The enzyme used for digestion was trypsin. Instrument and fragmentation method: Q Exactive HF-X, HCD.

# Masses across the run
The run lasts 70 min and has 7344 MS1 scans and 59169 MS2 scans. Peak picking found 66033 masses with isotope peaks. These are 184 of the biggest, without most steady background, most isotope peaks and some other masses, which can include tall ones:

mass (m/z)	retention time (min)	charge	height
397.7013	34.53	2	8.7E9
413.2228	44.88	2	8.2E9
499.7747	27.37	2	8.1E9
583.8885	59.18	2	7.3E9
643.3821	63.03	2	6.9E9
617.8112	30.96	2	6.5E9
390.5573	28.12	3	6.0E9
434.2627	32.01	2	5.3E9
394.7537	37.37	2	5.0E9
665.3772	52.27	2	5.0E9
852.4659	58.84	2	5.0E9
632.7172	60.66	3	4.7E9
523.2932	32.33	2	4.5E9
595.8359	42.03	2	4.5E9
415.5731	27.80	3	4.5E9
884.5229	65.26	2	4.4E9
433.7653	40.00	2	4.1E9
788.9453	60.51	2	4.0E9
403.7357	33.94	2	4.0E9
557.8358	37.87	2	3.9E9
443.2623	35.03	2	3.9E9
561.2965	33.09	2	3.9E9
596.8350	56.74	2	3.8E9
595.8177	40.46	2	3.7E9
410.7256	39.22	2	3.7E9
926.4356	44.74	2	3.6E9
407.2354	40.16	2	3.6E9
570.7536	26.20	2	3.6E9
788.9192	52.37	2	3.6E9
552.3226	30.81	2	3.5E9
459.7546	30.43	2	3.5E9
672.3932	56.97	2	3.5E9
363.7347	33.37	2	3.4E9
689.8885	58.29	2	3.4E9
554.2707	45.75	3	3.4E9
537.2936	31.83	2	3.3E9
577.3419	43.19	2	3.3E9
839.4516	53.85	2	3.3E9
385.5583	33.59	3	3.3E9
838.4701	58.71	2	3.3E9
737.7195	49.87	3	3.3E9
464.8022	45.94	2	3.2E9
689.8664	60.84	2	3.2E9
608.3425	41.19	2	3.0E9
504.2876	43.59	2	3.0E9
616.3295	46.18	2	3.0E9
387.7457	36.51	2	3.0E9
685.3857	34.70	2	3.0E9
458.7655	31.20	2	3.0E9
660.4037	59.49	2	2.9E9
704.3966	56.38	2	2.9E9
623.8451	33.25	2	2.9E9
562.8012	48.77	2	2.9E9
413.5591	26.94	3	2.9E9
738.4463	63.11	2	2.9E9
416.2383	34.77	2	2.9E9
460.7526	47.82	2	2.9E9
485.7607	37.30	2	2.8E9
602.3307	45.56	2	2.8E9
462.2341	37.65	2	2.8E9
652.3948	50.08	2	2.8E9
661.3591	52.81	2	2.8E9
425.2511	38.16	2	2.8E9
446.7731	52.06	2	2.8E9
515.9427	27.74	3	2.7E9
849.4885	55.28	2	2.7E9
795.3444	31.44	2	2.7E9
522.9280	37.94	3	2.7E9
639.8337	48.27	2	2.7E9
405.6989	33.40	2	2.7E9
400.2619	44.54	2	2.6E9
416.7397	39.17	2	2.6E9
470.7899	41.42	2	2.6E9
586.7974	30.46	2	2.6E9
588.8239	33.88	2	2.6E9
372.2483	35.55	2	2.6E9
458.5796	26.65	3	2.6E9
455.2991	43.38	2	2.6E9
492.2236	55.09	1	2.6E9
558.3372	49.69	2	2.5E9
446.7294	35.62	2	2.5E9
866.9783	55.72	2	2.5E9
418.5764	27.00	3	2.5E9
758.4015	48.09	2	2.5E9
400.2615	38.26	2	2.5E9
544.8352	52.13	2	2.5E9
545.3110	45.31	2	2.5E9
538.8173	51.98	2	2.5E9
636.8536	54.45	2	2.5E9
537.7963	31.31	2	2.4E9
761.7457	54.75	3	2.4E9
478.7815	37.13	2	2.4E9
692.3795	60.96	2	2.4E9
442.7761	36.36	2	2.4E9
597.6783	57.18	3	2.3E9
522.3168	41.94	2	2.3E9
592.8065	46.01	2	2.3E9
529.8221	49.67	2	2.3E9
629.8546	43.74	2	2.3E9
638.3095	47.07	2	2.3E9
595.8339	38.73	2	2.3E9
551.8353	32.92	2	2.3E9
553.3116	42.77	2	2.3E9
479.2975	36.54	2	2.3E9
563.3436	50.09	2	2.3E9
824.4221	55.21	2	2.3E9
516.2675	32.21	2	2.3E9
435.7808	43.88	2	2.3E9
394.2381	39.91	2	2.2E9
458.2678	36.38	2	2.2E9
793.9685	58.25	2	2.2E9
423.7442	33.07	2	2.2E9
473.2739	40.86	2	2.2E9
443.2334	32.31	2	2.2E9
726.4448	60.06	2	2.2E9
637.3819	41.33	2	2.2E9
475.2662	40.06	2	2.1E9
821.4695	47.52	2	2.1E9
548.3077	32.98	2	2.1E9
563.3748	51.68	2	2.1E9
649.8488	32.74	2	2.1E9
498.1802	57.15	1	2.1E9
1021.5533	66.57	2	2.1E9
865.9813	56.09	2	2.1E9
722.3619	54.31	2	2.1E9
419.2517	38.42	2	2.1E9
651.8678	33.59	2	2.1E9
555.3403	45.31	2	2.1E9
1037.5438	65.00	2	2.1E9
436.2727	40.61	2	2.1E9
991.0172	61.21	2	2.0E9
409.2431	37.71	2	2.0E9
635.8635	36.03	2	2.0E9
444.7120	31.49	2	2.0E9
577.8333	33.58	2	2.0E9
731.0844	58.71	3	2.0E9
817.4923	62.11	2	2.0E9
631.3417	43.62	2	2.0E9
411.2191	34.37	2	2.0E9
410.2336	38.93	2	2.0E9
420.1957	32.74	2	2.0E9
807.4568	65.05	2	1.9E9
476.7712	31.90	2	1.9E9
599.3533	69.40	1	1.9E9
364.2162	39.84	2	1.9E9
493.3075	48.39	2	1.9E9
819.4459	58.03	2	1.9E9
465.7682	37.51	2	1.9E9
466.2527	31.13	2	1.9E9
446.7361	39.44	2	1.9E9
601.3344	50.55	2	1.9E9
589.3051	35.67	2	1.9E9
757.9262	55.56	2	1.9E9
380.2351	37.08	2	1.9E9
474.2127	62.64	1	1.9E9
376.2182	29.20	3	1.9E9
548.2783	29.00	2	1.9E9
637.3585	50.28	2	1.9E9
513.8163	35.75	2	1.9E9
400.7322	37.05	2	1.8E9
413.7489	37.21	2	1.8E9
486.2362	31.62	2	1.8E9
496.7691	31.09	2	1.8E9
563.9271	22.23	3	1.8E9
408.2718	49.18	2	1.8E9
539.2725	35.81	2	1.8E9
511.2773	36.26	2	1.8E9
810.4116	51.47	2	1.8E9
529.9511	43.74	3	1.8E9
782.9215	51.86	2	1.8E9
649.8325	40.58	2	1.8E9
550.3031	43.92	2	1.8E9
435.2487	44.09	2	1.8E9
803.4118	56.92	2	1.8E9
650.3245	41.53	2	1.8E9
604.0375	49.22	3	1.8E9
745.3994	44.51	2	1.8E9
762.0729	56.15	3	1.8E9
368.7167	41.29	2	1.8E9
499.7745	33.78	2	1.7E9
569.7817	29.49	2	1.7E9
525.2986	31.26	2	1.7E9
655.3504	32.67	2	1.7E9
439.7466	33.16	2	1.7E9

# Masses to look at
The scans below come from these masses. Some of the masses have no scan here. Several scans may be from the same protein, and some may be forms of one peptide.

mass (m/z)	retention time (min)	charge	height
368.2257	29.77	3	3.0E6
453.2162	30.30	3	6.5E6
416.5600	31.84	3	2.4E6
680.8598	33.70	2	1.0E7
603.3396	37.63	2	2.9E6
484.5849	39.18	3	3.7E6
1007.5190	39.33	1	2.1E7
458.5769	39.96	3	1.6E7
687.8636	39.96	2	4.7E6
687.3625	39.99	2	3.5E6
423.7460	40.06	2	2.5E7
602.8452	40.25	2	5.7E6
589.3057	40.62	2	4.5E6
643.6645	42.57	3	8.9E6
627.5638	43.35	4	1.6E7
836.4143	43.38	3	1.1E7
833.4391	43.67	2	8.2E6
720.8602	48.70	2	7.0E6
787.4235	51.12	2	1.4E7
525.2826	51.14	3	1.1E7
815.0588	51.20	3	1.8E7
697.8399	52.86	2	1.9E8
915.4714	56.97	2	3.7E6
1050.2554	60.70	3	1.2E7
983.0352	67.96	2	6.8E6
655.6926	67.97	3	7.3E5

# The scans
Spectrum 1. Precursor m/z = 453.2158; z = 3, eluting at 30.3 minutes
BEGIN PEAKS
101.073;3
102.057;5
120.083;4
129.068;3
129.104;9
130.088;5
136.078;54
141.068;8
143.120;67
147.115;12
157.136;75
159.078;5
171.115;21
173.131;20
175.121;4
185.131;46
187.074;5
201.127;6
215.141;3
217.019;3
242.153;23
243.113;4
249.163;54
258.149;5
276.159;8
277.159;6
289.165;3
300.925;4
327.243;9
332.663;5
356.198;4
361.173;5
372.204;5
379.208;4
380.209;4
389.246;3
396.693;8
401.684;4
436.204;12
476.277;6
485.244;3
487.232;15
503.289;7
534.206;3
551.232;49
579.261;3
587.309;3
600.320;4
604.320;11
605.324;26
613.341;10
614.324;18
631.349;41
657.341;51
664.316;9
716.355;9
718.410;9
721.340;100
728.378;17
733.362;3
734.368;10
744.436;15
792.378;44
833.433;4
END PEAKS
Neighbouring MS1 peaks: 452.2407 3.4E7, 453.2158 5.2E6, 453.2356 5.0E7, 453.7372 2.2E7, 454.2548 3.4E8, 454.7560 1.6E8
What each peak is:
147.115,y1
276.159,y2
579.261,y10^2
201.127,b2
130.088,y1-17
258.149,y2-18
173.131,a2
120.083,Imm-F
Leading candidate: SLSSDDFSDKEK (prob. 85%)
From: Maltodextrin-binding protein (mdxE, A0A2X0RZ96)

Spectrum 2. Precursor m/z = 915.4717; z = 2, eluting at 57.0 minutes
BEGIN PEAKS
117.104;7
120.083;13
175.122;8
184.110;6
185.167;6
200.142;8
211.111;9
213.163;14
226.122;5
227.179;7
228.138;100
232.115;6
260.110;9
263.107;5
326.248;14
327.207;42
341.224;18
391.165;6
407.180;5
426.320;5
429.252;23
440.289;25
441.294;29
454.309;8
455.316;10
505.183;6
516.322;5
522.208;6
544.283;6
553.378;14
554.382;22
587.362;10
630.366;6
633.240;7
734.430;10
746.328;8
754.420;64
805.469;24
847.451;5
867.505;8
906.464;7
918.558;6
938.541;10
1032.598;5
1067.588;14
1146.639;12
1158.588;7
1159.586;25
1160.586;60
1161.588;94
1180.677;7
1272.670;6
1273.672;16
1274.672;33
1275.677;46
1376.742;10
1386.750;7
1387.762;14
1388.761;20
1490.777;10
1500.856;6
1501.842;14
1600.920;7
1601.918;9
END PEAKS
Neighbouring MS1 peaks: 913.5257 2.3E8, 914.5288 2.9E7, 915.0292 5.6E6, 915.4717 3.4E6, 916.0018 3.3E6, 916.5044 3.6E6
What each peak is:
429.252,y5
544.283,y6
754.420,y8
867.505,y9
938.541,y10
1067.588,y11
1180.677,y12
260.110,b2
407.180,b3
522.208,b4
505.183,b4-17
633.240,b5-17
746.328,b6-17
232.115,a2
906.464,precursor-18^2
120.083,Imm-F
Leading candidate: QMFDQLEAIPLDGPAGK (prob. 99%)
From: Maltodextrin-binding protein (mdxE, A0A2X0RZ96)

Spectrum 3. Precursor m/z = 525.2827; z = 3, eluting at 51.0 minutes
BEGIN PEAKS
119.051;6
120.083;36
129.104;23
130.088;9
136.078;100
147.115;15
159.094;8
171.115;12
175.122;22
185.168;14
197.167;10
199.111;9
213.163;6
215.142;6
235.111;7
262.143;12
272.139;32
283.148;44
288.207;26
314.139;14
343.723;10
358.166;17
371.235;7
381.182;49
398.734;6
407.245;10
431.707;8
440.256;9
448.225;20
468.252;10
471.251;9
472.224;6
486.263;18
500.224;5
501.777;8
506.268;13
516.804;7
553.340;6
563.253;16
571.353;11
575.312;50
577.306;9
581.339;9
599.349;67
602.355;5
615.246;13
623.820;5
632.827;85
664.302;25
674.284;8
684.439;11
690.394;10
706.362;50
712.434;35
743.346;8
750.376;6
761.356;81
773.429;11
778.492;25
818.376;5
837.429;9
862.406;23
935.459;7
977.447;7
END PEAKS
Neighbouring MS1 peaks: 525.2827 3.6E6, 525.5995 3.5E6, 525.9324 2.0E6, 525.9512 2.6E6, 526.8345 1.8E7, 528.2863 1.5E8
What each peak is:
147.115,y1
262.143,y2
448.225,y3
563.253,y4
664.302,y5
761.356,y6
381.182,y6^2
862.406,y7
431.707,y7^2
371.235,b3
486.263,b4
599.349,b5
712.434,b6
407.245,b7^2
129.104,y1-18
130.088,y1-17
743.346,y6-18
468.252,b4-18
581.339,b5-18
398.734,b7-17^2
571.353,a5
684.439,a6
314.139,internal-PTD
358.166,internal-IED
471.251,internal-IEDL
500.224,internal-PTDW
615.246,internal-PTDWD
159.094,Imm-W
Leading candidate: KIEDLITPTDWDK (prob. 99%)
From: isochorismate synthase (BTBSAS_240019, A0A2X0QK95)
Another precursor seems to contribute: VLM(ox)IAPFDK, charge 2, m/z 525.30; its peaks: b2 213.163, y4 506.268, y5 577.306, y6 690.394, y7 837.429

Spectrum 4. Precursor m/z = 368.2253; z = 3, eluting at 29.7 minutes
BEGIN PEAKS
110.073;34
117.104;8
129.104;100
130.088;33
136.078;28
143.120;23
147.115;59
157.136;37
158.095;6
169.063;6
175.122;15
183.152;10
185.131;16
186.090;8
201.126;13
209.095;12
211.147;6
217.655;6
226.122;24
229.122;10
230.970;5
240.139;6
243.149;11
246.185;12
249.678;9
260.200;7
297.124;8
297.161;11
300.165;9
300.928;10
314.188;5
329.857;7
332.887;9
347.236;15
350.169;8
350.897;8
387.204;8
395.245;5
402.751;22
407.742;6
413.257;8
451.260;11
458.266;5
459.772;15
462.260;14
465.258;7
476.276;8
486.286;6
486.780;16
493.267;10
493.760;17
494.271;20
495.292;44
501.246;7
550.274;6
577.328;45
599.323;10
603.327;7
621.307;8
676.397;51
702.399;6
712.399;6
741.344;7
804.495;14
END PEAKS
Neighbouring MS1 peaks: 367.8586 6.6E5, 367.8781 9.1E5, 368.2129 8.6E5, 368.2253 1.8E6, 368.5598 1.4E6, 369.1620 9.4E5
What each peak is:
147.115,y1
260.200,y2
347.236,y3
476.276,y4
577.328,y5
676.397,y6
804.495,y7
402.751,y7^2
459.772,y8^2
495.292,y9^2
185.131,b2
129.104,y1-18
130.088,y1-17
458.266,y4-18
451.260,y8-17^2
486.286,y9-18^2
486.780,y9-17^2
157.136,a2
158.095,internal-AN-28
186.090,internal-AN
201.126,internal-VT
243.149,internal-NK
314.188,internal-ANK
413.257,internal-ANKV
Leading candidate: LANKVTESIK (prob. 99%)
From: isochorismate synthase (BTBSAS_240019, A0A2X0QK95)

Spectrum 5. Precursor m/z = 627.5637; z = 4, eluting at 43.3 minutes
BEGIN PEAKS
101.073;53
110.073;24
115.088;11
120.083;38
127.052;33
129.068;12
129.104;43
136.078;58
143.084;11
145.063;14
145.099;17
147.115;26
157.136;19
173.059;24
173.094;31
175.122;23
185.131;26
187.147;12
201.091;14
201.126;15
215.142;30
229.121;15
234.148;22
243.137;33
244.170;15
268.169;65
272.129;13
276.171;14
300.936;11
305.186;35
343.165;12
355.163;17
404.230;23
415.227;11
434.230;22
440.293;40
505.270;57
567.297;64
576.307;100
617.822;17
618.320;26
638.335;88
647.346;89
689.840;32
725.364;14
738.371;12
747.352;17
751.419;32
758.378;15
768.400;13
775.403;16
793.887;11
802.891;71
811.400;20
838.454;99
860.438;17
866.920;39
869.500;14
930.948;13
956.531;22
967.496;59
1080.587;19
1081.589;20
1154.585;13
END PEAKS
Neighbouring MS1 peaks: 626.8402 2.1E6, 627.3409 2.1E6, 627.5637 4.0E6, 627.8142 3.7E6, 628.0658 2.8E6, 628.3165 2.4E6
What each peak is:
147.115,y1
234.148,y2
305.186,y3
434.230,y4
505.270,y5
576.307,y6
647.346,y7
775.403,y8
173.059,b2
747.352,b7
860.438,b8
1154.585,b10
689.840,b12^2
738.371,b13^2
802.891,b14^2
866.920,b15^2
930.948,b16^2
129.104,y1-18
758.378,y8-17
793.887,b14-18^2
145.063,a2
115.088,internal-AA-28
143.084,internal-AA
157.136,internal-AI-28
185.131,internal-AI
201.091,internal-AE
272.129,internal-AAE
343.165,internal-AAAE
101.073,Imm-Q
110.073,Imm-H
120.083,Imm-F
136.078,Imm-Y
Leading candidate: GDSYRPAIFFHSPEQQAAAEASK (prob. 99%)
From: Peptide methionine sulfoxide reductase MsrA (msrA, A0A1D2LAT7)
Another precursor seems to contribute: ATLESLAYQTR, charge 2, m/z 626.84; its peaks: b2 173.094, y1 175.122, y2 276.171, y3 404.230, b4 415.227, y4 567.297, y5 638.335, y6 751.419, y7 838.454, y8 967.496, y9 1080.587

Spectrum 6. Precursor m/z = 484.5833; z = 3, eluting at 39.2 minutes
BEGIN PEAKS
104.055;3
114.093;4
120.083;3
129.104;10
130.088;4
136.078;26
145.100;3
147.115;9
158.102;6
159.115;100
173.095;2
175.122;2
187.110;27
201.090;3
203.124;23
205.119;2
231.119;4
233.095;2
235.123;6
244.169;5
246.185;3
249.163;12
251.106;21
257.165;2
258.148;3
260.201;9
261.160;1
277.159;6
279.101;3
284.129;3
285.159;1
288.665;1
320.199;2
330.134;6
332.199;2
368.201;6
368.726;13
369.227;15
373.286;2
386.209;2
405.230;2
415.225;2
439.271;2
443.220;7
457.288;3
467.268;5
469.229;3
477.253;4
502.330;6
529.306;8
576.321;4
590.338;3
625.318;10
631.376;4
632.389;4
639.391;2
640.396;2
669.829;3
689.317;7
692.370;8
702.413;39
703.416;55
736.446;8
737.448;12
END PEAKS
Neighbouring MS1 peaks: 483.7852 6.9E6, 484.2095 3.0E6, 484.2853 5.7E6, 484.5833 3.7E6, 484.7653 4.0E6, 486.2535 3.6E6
What each peak is:
147.115,y1
261.160,y3
332.199,y4
576.321,y6
288.665,y6^2
669.829,y13^2
129.104,y1-18
130.088,y1-17
187.110,y2-17
120.083,Imm-F
136.078,Imm-Y
Leading candidate: LPGDKDYSPFAGGK (prob. 90%)
From: Maltodextrin-binding protein (mdxE, A0A2X0RZ96)

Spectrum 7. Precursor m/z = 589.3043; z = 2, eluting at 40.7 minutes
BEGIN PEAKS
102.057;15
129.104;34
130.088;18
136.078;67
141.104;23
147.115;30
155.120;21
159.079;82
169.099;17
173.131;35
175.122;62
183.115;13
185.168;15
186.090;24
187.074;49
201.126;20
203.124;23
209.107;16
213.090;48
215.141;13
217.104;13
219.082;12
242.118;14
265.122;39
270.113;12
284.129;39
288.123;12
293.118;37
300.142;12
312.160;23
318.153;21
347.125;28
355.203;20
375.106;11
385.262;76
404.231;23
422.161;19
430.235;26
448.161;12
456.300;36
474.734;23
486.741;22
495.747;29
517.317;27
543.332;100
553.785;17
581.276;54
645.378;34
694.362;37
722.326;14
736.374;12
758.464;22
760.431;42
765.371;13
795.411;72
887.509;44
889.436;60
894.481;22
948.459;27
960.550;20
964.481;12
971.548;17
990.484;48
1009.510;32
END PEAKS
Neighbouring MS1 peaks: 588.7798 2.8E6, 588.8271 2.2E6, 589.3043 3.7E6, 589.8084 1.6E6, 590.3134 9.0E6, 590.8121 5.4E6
What each peak is:
175.122,y1
581.276,y5
694.362,y6
795.411,y7
894.481,y8
1009.510,y9
553.785,y10^2
169.099,b2
284.129,b3
141.104,a2
312.160,internal-PDV
136.078,Imm-Y
Leading candidate: APDVTLGAYDR (prob. 99%)
From: Maltodextrin-binding protein (mdxE, A0A2X0RZ96)

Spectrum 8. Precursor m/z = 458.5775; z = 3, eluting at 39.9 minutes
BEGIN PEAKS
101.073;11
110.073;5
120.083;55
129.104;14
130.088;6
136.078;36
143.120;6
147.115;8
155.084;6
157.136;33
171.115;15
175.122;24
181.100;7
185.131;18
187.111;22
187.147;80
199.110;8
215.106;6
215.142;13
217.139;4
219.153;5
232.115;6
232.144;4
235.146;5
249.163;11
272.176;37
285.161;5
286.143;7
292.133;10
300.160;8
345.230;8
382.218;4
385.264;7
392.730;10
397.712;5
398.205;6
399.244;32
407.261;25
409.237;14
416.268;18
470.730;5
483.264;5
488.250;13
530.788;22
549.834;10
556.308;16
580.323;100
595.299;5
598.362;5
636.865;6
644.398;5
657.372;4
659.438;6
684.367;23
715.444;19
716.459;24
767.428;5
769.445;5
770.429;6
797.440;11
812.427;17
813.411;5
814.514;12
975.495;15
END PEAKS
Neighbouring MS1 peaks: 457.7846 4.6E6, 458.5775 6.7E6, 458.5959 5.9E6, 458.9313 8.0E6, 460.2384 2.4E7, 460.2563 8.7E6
What each peak is:
175.122,y1
272.176,y2
409.237,y3
556.308,y4
684.367,y5
812.427,y6
975.495,y7
488.250,y7^2
595.299,y9^2
185.131,b2
300.160,b3
398.205,y6-17^2
157.136,a2
286.143,internal-ADV
101.073,Imm-Q
110.073,Imm-H
120.083,Imm-F
136.078,Imm-Y
Leading candidate: LADVYQQFHPR (prob. 99%)
From: Tyrosine recombinase XerD (ripX, A0A2X0PWZ1)

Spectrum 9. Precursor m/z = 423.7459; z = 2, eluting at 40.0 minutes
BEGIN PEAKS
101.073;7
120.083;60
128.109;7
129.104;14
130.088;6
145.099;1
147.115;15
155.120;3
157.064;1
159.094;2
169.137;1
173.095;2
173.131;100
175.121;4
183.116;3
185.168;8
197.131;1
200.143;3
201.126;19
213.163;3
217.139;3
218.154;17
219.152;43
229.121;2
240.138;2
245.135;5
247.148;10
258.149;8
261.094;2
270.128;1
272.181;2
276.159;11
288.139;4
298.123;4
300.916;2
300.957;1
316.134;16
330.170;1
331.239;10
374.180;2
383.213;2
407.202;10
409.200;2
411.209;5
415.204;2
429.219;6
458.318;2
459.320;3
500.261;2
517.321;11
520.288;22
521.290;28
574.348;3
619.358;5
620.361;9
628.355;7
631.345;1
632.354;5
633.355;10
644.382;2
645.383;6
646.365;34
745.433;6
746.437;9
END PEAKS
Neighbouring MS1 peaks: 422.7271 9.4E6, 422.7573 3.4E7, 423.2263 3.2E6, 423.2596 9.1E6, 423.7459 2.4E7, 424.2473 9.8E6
What each peak is:
147.115,y1
218.154,y2
331.239,y3
517.321,y4
646.365,y5
745.433,y6
201.126,b2
330.170,b3
129.104,y1-18
130.088,y1-17
200.143,y2-18
628.355,y5-18
183.116,b2-18
173.131,a2
411.209,internal-EWI-18
415.204,internal-VEW
429.219,internal-EWI
500.261,internal-EWIA
159.094,Imm-W
Leading candidate: TVEWIAK (prob. 99%)
From: isochorismate synthase (BTBSAS_240019, A0A2X0QK95)

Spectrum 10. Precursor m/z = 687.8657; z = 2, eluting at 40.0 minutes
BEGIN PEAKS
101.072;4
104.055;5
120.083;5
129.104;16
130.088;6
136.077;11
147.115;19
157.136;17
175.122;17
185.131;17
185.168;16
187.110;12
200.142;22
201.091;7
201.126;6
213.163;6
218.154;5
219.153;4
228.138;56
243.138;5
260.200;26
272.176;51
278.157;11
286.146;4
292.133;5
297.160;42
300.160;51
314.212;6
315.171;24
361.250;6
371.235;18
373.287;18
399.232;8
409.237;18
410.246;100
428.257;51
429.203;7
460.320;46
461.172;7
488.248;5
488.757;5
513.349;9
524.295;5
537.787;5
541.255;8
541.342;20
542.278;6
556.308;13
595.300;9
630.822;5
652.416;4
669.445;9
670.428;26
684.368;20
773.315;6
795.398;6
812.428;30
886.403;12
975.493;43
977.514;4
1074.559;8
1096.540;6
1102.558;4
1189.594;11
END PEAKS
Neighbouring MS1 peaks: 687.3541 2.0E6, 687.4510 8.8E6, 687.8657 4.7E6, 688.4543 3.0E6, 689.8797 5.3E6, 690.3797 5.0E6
What each peak is:
175.122,y1
272.176,y2
409.237,y3
556.308,y4
684.368,y5
812.428,y6
975.493,y7
488.248,y7^2
1074.559,y8
537.787,y8^2
1189.594,y9
595.300,y9^2
630.822,y10^2
185.131,b2
300.160,b3
399.232,b4
1102.558,b9
795.398,y6-17
157.136,a2
371.235,a4
286.146,internal-ADV
101.072,Imm-Q
120.083,Imm-F
136.077,Imm-Y
Leading candidate: LADVYQQFHPR at M+1 (prob. 99%)
From: Tyrosine recombinase XerD (ripX, A0A2X0PWZ1)

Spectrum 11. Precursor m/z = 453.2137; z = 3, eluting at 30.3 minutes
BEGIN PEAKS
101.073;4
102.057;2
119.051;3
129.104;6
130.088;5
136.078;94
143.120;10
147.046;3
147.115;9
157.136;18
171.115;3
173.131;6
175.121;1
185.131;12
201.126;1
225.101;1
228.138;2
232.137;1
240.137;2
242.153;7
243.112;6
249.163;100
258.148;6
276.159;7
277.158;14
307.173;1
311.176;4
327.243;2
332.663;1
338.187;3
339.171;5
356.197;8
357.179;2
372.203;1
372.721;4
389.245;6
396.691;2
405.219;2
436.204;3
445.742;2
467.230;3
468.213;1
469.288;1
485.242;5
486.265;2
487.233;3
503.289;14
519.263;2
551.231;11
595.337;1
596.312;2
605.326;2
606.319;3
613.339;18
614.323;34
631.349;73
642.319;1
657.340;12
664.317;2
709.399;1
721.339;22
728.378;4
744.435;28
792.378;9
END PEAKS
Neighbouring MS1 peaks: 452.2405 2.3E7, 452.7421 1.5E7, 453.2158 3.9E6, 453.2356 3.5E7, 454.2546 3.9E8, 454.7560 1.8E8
The same precursor as scan 1 and at about the same time. The peaks in common include that scan's b2, y1 and y2.
What each peak is:
147.115,y1
276.159,y2
606.319,y5
201.126,b2
130.088,y1-17
258.148,y2-18
357.179,b4-18
173.131,a2
Leading candidate: SLSSDDFSDKEK (prob. 90%)
From: Maltodextrin-binding protein (mdxE, A0A2X0RZ96)

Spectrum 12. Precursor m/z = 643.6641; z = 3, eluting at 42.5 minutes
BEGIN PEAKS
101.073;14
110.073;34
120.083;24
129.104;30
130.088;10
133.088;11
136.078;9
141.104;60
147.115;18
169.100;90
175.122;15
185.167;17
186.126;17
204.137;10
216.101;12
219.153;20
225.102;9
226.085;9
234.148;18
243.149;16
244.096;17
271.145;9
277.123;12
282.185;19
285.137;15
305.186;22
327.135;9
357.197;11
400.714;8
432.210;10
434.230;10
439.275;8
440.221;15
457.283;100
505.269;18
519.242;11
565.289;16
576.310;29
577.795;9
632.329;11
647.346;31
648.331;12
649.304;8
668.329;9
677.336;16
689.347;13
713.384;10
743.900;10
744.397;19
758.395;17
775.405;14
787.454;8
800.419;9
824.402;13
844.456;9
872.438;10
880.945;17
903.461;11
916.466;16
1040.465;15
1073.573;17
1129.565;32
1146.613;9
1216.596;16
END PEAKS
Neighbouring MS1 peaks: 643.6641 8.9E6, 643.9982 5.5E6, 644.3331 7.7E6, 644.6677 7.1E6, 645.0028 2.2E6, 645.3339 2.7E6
Against scan 5, this peptide measures about 578.26 Da lighter. The peaks in common include scan 5's y1, y2, y3, y4, y5, y6, y7 and y8. Moved by the same mass, divided by the ion's charge: scan 5's b7 to 169.100 (b2 here), b8 to 282.185 (b3 here), b12^2 to 400.714 (b7^2 here), b15^2 to 577.795 (b10^2 here).
What each peak is:
147.115,y1
234.148,y2
305.186,y3
434.230,y4
505.269,y5
576.310,y6
647.346,y7
775.405,y8
903.461,y9
1129.565,y11
565.289,y11^2
1216.596,y12
824.402,y15^2
880.945,y16^2
916.466,y17^2
169.100,b2
282.185,b3
713.384,b6
357.197,b6^2
800.419,b7
400.714,b7^2
577.795,b10^2
677.336,b12^2
129.104,y1-18
130.088,y1-17
872.438,y16-17^2
141.104,a2
225.102,internal-HS
271.145,internal-QAA
285.137,internal-FH
432.210,internal-FFH
519.242,internal-FFHS
101.073,Imm-Q
110.073,Imm-H
120.083,Imm-F
Leading candidate: PAIFFHSPEQQAAAEASK (prob. 99%)
From: Peptide methionine sulfoxide reductase MsrA (msrA, A0A1D2LAT7)

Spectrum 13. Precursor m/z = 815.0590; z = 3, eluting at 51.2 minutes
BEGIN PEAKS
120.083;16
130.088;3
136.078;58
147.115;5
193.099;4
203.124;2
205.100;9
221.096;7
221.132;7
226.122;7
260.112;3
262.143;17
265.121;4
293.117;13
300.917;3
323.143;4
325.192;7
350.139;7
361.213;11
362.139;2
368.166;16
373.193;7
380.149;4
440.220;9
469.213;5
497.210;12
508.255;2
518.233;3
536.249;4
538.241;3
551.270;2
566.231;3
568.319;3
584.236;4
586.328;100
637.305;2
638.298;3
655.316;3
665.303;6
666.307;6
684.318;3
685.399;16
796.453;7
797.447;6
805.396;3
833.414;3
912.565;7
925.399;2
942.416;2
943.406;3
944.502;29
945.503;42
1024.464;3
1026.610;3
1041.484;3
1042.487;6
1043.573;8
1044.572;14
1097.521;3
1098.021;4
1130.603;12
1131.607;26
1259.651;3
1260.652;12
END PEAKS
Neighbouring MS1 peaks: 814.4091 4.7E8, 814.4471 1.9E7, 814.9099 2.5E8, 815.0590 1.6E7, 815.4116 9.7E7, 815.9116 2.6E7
What each peak is:
833.414,y6
1097.521,y18^2
942.416,b16^2
1041.484,b18^2
221.132,a2
120.083,Imm-F
1098.021,y18^2 M+1
Leading candidate: TFTNQQGDREADFVNC(cam)VVWR at M+1 (prob. 35%)
From: Single-stranded DNA-binding protein (ssbA, A0A1D2M051), if the peptide is right

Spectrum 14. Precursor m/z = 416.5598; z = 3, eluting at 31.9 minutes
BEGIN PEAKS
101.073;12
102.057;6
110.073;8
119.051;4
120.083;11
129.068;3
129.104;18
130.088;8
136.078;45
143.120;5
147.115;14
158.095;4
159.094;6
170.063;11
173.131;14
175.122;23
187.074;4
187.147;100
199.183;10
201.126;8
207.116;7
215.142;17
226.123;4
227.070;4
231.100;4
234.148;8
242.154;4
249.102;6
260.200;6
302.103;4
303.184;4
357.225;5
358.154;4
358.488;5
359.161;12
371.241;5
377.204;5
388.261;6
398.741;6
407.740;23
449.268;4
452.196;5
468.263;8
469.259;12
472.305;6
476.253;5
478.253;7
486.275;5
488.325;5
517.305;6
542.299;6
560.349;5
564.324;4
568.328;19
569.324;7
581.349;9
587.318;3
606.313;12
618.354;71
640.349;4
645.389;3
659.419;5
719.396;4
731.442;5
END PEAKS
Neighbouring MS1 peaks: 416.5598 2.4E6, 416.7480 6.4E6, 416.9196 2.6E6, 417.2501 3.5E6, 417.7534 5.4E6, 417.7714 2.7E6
What each peak is:
147.115,y1
234.148,y2
560.349,y5
659.419,y6
398.741,y7^2
449.268,y8^2
542.299,y10^2
129.104,y1-18
130.088,y1-17
207.116,a2
110.073,Imm-H
136.078,Imm-Y
Leading candidate: YADTHVVNISK at M+1 (prob. 98%)
From: ABC transporter ATP-binding protein (CNY62_09910, A0A1D2LNZ3)

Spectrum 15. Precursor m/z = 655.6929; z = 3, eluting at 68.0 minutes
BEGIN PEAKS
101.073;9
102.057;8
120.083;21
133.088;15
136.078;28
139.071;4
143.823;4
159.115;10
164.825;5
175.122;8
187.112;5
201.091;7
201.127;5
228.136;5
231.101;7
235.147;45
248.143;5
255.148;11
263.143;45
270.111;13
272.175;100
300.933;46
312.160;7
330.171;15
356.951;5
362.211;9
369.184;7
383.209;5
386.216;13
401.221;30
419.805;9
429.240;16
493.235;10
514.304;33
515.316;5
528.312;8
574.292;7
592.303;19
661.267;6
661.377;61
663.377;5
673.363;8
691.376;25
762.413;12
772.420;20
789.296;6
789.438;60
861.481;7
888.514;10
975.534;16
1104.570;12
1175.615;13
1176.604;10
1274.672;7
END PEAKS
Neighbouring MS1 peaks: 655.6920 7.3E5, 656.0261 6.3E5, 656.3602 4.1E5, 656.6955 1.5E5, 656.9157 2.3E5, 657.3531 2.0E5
What each peak is:
175.122,y1
272.175,y2
401.221,y3
514.304,y4
661.377,y5
789.438,y6
888.514,y7
975.534,y8
1104.570,y9
1175.615,y10
1274.672,y11
263.143,b2
362.211,b3
592.303,b5
691.376,b6
861.481,b8
1176.604,b11
255.148,y2-17
383.209,y3-18
386.216,y6-18^2
574.292,b5-18
673.363,b6-18
772.420,b7-18
235.147,a2
663.377,a6
159.115,internal-SV-28
187.112,internal-SV
201.091,internal-AE
201.127,internal-VT
228.136,internal-VQ
231.101,internal-TE
312.160,internal-VTE-18
330.171,internal-VTE
429.240,internal-VTEV
493.235,internal-YVTE
101.073,Imm-Q
102.057,Imm-E
120.083,Imm-F
136.078,Imm-Y
Leading candidate: VYVTEVVAESVQFLEPR (prob. 99%)
From: Single-stranded DNA-binding protein (ssbA, A0A1D2M051)

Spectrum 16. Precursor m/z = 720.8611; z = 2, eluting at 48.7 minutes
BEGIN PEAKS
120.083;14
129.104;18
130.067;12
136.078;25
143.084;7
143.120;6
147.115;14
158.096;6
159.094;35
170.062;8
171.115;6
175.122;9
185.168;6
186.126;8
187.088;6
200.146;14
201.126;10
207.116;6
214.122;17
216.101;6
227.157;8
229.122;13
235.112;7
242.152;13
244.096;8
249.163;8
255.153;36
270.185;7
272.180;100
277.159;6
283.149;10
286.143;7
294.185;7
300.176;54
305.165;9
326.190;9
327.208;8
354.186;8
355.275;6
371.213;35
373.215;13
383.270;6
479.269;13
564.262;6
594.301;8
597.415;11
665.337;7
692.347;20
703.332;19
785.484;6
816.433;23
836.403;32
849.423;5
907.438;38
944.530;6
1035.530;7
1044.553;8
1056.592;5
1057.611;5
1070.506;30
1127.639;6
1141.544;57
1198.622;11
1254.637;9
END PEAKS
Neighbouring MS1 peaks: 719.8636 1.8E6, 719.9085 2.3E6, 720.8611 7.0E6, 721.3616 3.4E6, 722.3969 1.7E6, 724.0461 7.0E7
What each peak is:
147.115,y1
294.185,y2
479.269,y4
594.301,y5
665.337,y6
836.403,y8
907.438,y9
1070.506,y10
1141.544,y11
1254.637,y12
300.176,b2
371.213,b3
129.104,y1-18
277.159,y2-17
272.180,a2
207.116,internal-AY-28
235.112,internal-AY
120.083,Imm-F
136.078,Imm-Y
159.094,Imm-W
Leading candidate: WLAYAGNADNAFK (prob. 99%)
From: Maltodextrin-binding protein (mdxE, A0A2X0RZ96)

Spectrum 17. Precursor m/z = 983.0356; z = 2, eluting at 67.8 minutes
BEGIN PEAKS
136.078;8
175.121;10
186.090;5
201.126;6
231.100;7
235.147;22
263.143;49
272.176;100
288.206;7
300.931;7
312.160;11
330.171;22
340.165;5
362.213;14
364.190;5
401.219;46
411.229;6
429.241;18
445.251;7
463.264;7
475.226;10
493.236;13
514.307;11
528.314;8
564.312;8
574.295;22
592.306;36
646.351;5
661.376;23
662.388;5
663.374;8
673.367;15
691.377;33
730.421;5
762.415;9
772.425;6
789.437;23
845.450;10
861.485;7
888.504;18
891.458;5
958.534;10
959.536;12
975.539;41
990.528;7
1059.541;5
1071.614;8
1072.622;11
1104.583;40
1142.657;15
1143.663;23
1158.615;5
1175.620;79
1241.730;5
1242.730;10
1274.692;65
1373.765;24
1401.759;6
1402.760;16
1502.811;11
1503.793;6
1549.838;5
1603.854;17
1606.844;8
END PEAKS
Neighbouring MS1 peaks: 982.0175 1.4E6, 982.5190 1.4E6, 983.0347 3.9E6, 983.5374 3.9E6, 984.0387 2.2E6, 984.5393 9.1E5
Same neutral mass as scan 15, at another charge and at about the same time. The peaks in common include scan 15's y4, y5, y6, y7, y8, y9, y10 and y11.
What each peak is:
175.121,y1
272.176,y2
401.219,y3
514.307,y4
661.376,y5
789.437,y6
888.504,y7
975.539,y8
1104.583,y9
1175.620,y10
1274.692,y11
1373.765,y12
1502.811,y13
1603.854,y14
263.143,b2
362.213,b3
463.264,b4
592.306,b5
691.377,b6
861.485,b8
990.528,b9
445.251,b4-18
574.295,b5-18
673.367,b6-18
1059.541,b10-18
1158.615,b11-18
235.147,a2
564.312,a5
201.126,internal-VT
231.100,internal-TE
312.160,internal-VTE-18
330.171,internal-VTE
364.190,internal-YVT
429.241,internal-VTEV
493.236,internal-YVTE
136.078,Imm-Y
Leading candidate: VYVTEVVAESVQFLEPR (prob. 99%)
From: Single-stranded DNA-binding protein (ssbA, A0A1D2M051)

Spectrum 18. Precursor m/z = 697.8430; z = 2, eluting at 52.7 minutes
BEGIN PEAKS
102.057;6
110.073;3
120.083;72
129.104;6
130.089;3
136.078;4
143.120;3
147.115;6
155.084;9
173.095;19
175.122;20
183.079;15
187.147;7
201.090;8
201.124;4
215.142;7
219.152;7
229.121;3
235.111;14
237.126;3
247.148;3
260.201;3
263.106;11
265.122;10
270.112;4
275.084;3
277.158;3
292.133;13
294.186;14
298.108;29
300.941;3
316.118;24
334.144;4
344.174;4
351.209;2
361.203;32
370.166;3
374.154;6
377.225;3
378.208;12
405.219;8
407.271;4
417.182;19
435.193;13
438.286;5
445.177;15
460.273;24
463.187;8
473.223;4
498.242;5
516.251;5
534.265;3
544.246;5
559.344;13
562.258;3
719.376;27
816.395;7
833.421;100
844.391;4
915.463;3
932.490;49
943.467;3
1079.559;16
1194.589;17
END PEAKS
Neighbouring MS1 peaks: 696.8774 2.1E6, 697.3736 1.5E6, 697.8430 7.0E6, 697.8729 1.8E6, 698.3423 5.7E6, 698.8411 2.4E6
What each peak is:
175.122,y1
361.203,y2
460.273,y3
559.344,y4
719.376,y5
833.421,y6
932.490,y7
1079.559,y8
1194.589,y9
201.090,b2
316.118,b3
463.187,b4
562.258,b5
344.174,y2-17
816.395,y6-17
915.463,y7-17
183.079,b2-18
298.108,b3-18
445.177,b4-18
544.246,b5-18
102.057,a1
173.095,a2
435.193,a4
534.265,a5
219.152,internal-FV-28
235.111,internal-DF-28
247.148,internal-FV
263.106,internal-DF
275.084,internal-NC(cam)
334.144,internal-ADF
374.154,internal-VNC(cam)
473.223,internal-VNC(cam)V
120.083,Imm-F
Leading candidate: EADFVNC(cam)VVWR (prob. 99%)
From: Single-stranded DNA-binding protein (ssbA, A0A1D2M051)

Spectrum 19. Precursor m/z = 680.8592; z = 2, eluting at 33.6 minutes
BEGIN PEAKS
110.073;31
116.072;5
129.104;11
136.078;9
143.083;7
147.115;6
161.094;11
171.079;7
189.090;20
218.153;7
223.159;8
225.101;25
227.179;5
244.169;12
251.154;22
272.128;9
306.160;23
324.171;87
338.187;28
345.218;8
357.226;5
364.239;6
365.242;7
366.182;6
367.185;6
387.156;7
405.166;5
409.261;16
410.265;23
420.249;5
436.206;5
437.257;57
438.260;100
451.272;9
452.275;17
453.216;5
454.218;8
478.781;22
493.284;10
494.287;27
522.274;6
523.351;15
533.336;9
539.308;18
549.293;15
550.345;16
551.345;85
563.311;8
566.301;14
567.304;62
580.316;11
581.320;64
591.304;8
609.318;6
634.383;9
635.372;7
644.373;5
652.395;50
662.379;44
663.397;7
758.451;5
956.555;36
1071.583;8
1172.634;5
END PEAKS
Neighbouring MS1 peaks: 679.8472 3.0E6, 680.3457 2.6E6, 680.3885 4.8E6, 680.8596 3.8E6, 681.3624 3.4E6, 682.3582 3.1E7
What each peak is:
147.115,y1
244.169,y2
345.218,y3
758.451,y7
956.555,y9
478.781,y9^2
1071.583,y10
1172.634,y11
189.090,b2
405.166,b4
129.104,y1-18
171.079,b2-18
272.128,b3-18
387.156,b4-18
161.094,a2
Leading candidate: STTDPTTQIATPK (prob. 90%)
From: Tyrosine recombinase XerD (ripX, A0A2X0PWZ1)

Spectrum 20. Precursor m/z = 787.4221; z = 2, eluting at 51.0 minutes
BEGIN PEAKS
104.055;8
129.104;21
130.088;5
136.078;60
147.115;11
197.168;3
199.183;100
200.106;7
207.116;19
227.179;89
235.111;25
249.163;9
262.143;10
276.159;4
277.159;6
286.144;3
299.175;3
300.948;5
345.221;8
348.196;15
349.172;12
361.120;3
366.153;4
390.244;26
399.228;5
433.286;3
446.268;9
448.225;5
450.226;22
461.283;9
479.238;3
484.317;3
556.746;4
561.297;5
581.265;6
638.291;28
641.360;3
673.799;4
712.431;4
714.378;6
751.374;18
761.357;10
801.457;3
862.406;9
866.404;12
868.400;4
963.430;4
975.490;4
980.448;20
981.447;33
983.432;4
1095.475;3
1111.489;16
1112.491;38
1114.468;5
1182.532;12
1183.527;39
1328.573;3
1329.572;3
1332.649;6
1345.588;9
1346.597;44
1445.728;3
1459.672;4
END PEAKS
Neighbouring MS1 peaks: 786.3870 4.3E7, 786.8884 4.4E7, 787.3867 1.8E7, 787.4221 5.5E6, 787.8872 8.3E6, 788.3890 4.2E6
The same neutral mass as scan 3, in a different charge state and at about the same time. Shared peaks include scan 3's b6, y1, y2, y3, y6 and y7.
What each peak is:
147.115,y1
262.143,y2
448.225,y3
761.357,y6
862.406,y7
975.490,y8
1332.649,y11
1445.728,y12
712.431,b6
129.104,y1-18
130.088,y1-17
Leading candidate: KIEDLITPTDWDK (prob. 90%)
From: isochorismate synthase (BTBSAS_240019, A0A2X0QK95)
Another precursor seems to contribute: ILYAMNDLGMTSDK, charge 2, m/z 786.38; its peaks: b2 227.179, b3 390.244, y4 450.226, b4 461.283, y5 581.265, y6 638.291, y7 751.374, y8 866.404, y9 980.448, y10 1111.489, y11 1182.532, y12 1345.588

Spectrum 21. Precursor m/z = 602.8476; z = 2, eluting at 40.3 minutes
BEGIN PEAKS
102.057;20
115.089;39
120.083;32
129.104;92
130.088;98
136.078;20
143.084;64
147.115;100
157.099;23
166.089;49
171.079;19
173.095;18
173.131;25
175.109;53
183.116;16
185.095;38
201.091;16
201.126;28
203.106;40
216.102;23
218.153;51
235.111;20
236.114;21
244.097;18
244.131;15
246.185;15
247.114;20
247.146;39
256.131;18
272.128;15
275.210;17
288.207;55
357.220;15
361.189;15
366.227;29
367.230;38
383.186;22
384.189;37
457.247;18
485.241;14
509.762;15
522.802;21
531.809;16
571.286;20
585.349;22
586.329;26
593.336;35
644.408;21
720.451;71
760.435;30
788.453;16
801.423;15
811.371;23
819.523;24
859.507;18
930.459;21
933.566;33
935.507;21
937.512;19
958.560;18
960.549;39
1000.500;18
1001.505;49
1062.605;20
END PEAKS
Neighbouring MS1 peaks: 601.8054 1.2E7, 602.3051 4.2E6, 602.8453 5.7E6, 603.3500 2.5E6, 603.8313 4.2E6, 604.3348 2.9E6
What each peak is:
147.115,y1
275.210,y2
720.451,y6
819.523,y7
933.566,y8
1062.605,y9
531.809,y9^2
143.084,b2
272.128,b3
485.241,b5
129.104,y1-18
130.088,y1-17
522.802,y9-18^2
115.089,a2
244.131,a3
457.247,a5
102.057,Imm-E
120.083,Imm-F
Leading candidate: AAENVANFLKK (prob. 99%)
From: Single-stranded DNA-binding protein (ssbA, A0A1D2M051)

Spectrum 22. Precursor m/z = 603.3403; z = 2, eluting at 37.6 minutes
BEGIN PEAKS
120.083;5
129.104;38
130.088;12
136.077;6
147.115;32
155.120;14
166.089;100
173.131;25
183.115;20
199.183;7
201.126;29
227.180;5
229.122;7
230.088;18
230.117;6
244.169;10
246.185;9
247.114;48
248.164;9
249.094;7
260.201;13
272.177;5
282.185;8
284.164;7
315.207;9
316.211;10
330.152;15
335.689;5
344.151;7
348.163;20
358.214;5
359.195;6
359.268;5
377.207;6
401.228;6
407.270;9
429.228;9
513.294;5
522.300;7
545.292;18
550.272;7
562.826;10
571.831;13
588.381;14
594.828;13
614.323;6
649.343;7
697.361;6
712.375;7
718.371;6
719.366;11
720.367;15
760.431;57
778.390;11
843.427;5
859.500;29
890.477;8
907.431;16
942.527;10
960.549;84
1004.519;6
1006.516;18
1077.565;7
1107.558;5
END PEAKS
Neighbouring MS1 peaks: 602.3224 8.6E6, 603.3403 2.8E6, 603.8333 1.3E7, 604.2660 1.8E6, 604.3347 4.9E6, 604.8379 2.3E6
What each peak is:
147.115,y1
260.201,y2
407.270,y3
1077.565,y10
614.323,b6
129.104,y1-18
130.088,y1-17
183.115,b2-17
594.828,precursor-17^2
120.083,Imm-F
Leading candidate: KAAEN(deam)VANFLK (prob. 40%) or KAAENVAN(deam)FLK (prob. 25%)
From: Single-stranded DNA-binding protein (ssbA, A0A1D2M051), if the peptide is right

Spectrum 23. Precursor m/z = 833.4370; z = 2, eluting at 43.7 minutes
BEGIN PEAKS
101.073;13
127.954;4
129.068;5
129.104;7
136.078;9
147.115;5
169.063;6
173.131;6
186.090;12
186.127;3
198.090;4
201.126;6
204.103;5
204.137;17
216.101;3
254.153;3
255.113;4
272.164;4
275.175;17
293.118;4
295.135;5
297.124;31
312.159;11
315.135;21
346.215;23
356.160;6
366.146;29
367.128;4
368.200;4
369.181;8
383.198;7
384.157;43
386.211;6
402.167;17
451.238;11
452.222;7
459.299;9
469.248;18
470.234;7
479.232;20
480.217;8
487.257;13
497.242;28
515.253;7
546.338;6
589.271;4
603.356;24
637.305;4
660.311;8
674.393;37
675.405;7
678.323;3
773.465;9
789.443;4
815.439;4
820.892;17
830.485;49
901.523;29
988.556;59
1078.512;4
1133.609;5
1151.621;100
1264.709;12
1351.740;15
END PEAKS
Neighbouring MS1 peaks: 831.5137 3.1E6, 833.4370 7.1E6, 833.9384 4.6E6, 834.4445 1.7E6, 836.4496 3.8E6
What each peak is:
147.115,y1
204.137,y2
275.175,y3
346.215,y4
459.299,y5
546.338,y6
603.356,y7
674.393,y8
773.465,y9
830.485,y10
901.523,y11
988.556,y12
1151.621,y13
1264.709,y14
1351.740,y15
315.135,b3
402.167,b4
515.253,b5
678.323,b6
129.104,y1-18
186.127,y2-18
1133.609,y13-18
169.063,b2-18
297.124,b3-18
384.157,b4-18
497.242,b5-18
660.311,b6-18
487.257,a5
129.068,internal-AG
173.131,internal-SI-28
186.090,internal-GQ
198.090,internal-QS-18
201.126,internal-SI
216.101,internal-QS
254.153,internal-SIA-18
272.164,internal-SIA
386.211,internal-GQSI
101.073,Imm-Q
136.078,Imm-Y
Leading candidate: EGQSIYSAGVAGSIAAGK (prob. 99%)
From: isochorismate synthase (BTBSAS_240019, A0A2X0QK95)

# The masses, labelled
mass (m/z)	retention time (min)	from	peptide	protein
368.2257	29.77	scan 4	LANKVTESIK	isochorismate synthase (A0A2X0QK95)
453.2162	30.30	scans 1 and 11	SLSSDDFSDKEK	mdxE
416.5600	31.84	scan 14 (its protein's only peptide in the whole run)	YADTHVVNISK at M+1	ABC transporter ATP-binding protein (A0A1D2LNZ3) (rests on one peptide)
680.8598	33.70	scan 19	STTDPTTQIATPK	ripX
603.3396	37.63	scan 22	KAAEN(deam)VANFLK (only a guess)	ssbA, if the peptide is right
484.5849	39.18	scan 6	LPGDKDYSPFAGGK	mdxE
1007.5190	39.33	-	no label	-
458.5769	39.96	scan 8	LADVYQQFHPR	ripX
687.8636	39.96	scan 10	LADVYQQFHPR at M+1	ripX
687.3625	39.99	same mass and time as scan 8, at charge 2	LADVYQQFHPR	ripX
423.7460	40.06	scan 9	TVEWIAK	isochorismate synthase (A0A2X0QK95)
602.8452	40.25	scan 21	AAENVANFLKK	ssbA
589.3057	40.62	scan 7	APDVTLGAYDR	mdxE
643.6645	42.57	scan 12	PAIFFHSPEQQAAAEASK	msrA
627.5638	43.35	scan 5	GDSYRPAIFFHSPEQQAAAEASK	msrA
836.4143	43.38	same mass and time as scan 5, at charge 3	GDSYRPAIFFHSPEQQAAAEASK	msrA
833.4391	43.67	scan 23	EGQSIYSAGVAGSIAAGK	isochorismate synthase (A0A2X0QK95)
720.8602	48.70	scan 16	WLAYAGNADNAFK	mdxE
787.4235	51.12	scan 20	KIEDLITPTDWDK	isochorismate synthase (A0A2X0QK95)
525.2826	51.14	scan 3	KIEDLITPTDWDK	isochorismate synthase (A0A2X0QK95)
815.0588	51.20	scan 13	TFTNQQGDREADFVNC(cam)VVWR at M+1 (only a guess)	ssbA, if the peptide is right
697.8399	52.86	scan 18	EADFVNC(cam)VVWR	ssbA
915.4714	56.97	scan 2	QMFDQLEAIPLDGPAGK	mdxE
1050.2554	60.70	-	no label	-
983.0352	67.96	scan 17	VYVTEVVAESVQFLEPR	ssbA
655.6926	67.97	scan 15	VYVTEVVAESVQFLEPR	ssbA

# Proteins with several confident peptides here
- Scans 1, 2, 6, 7, 11 and 16: 5 peptides of Maltodextrin-binding protein (mdxE, A0A2X0RZ96). These scans cover residues 72-99, 114-125, 288-301 and 318-330 of its 418 residues.
- Scans 3, 4, 9, 20 and 23: 4 peptides of isochorismate synthase (BTBSAS_240019, A0A2X0QK95). These scans cover residues 23-32, 213-225, 296-313 and 405-411 of its 491 residues.
- Scans 5 and 12: 2 peptides of Peptide methionine sulfoxide reductase MsrA (msrA, A0A1D2LAT7). These scans cover residues 95-117 of its 177 residues.
- Scans 8, 10 and 19: 2 peptides of Tyrosine recombinase XerD (ripX, A0A2X0PWZ1). These scans cover residues 93-105 and 288-298 of its 299 residues.
- Scans 15, 17, 18 and 21: 3 peptides of Single-stranded DNA-binding protein (ssbA, A0A1D2M051). These scans cover residues 45-55, 57-67 and 90-106 of its 179 residues. Scans 13 and 22 may belong here too.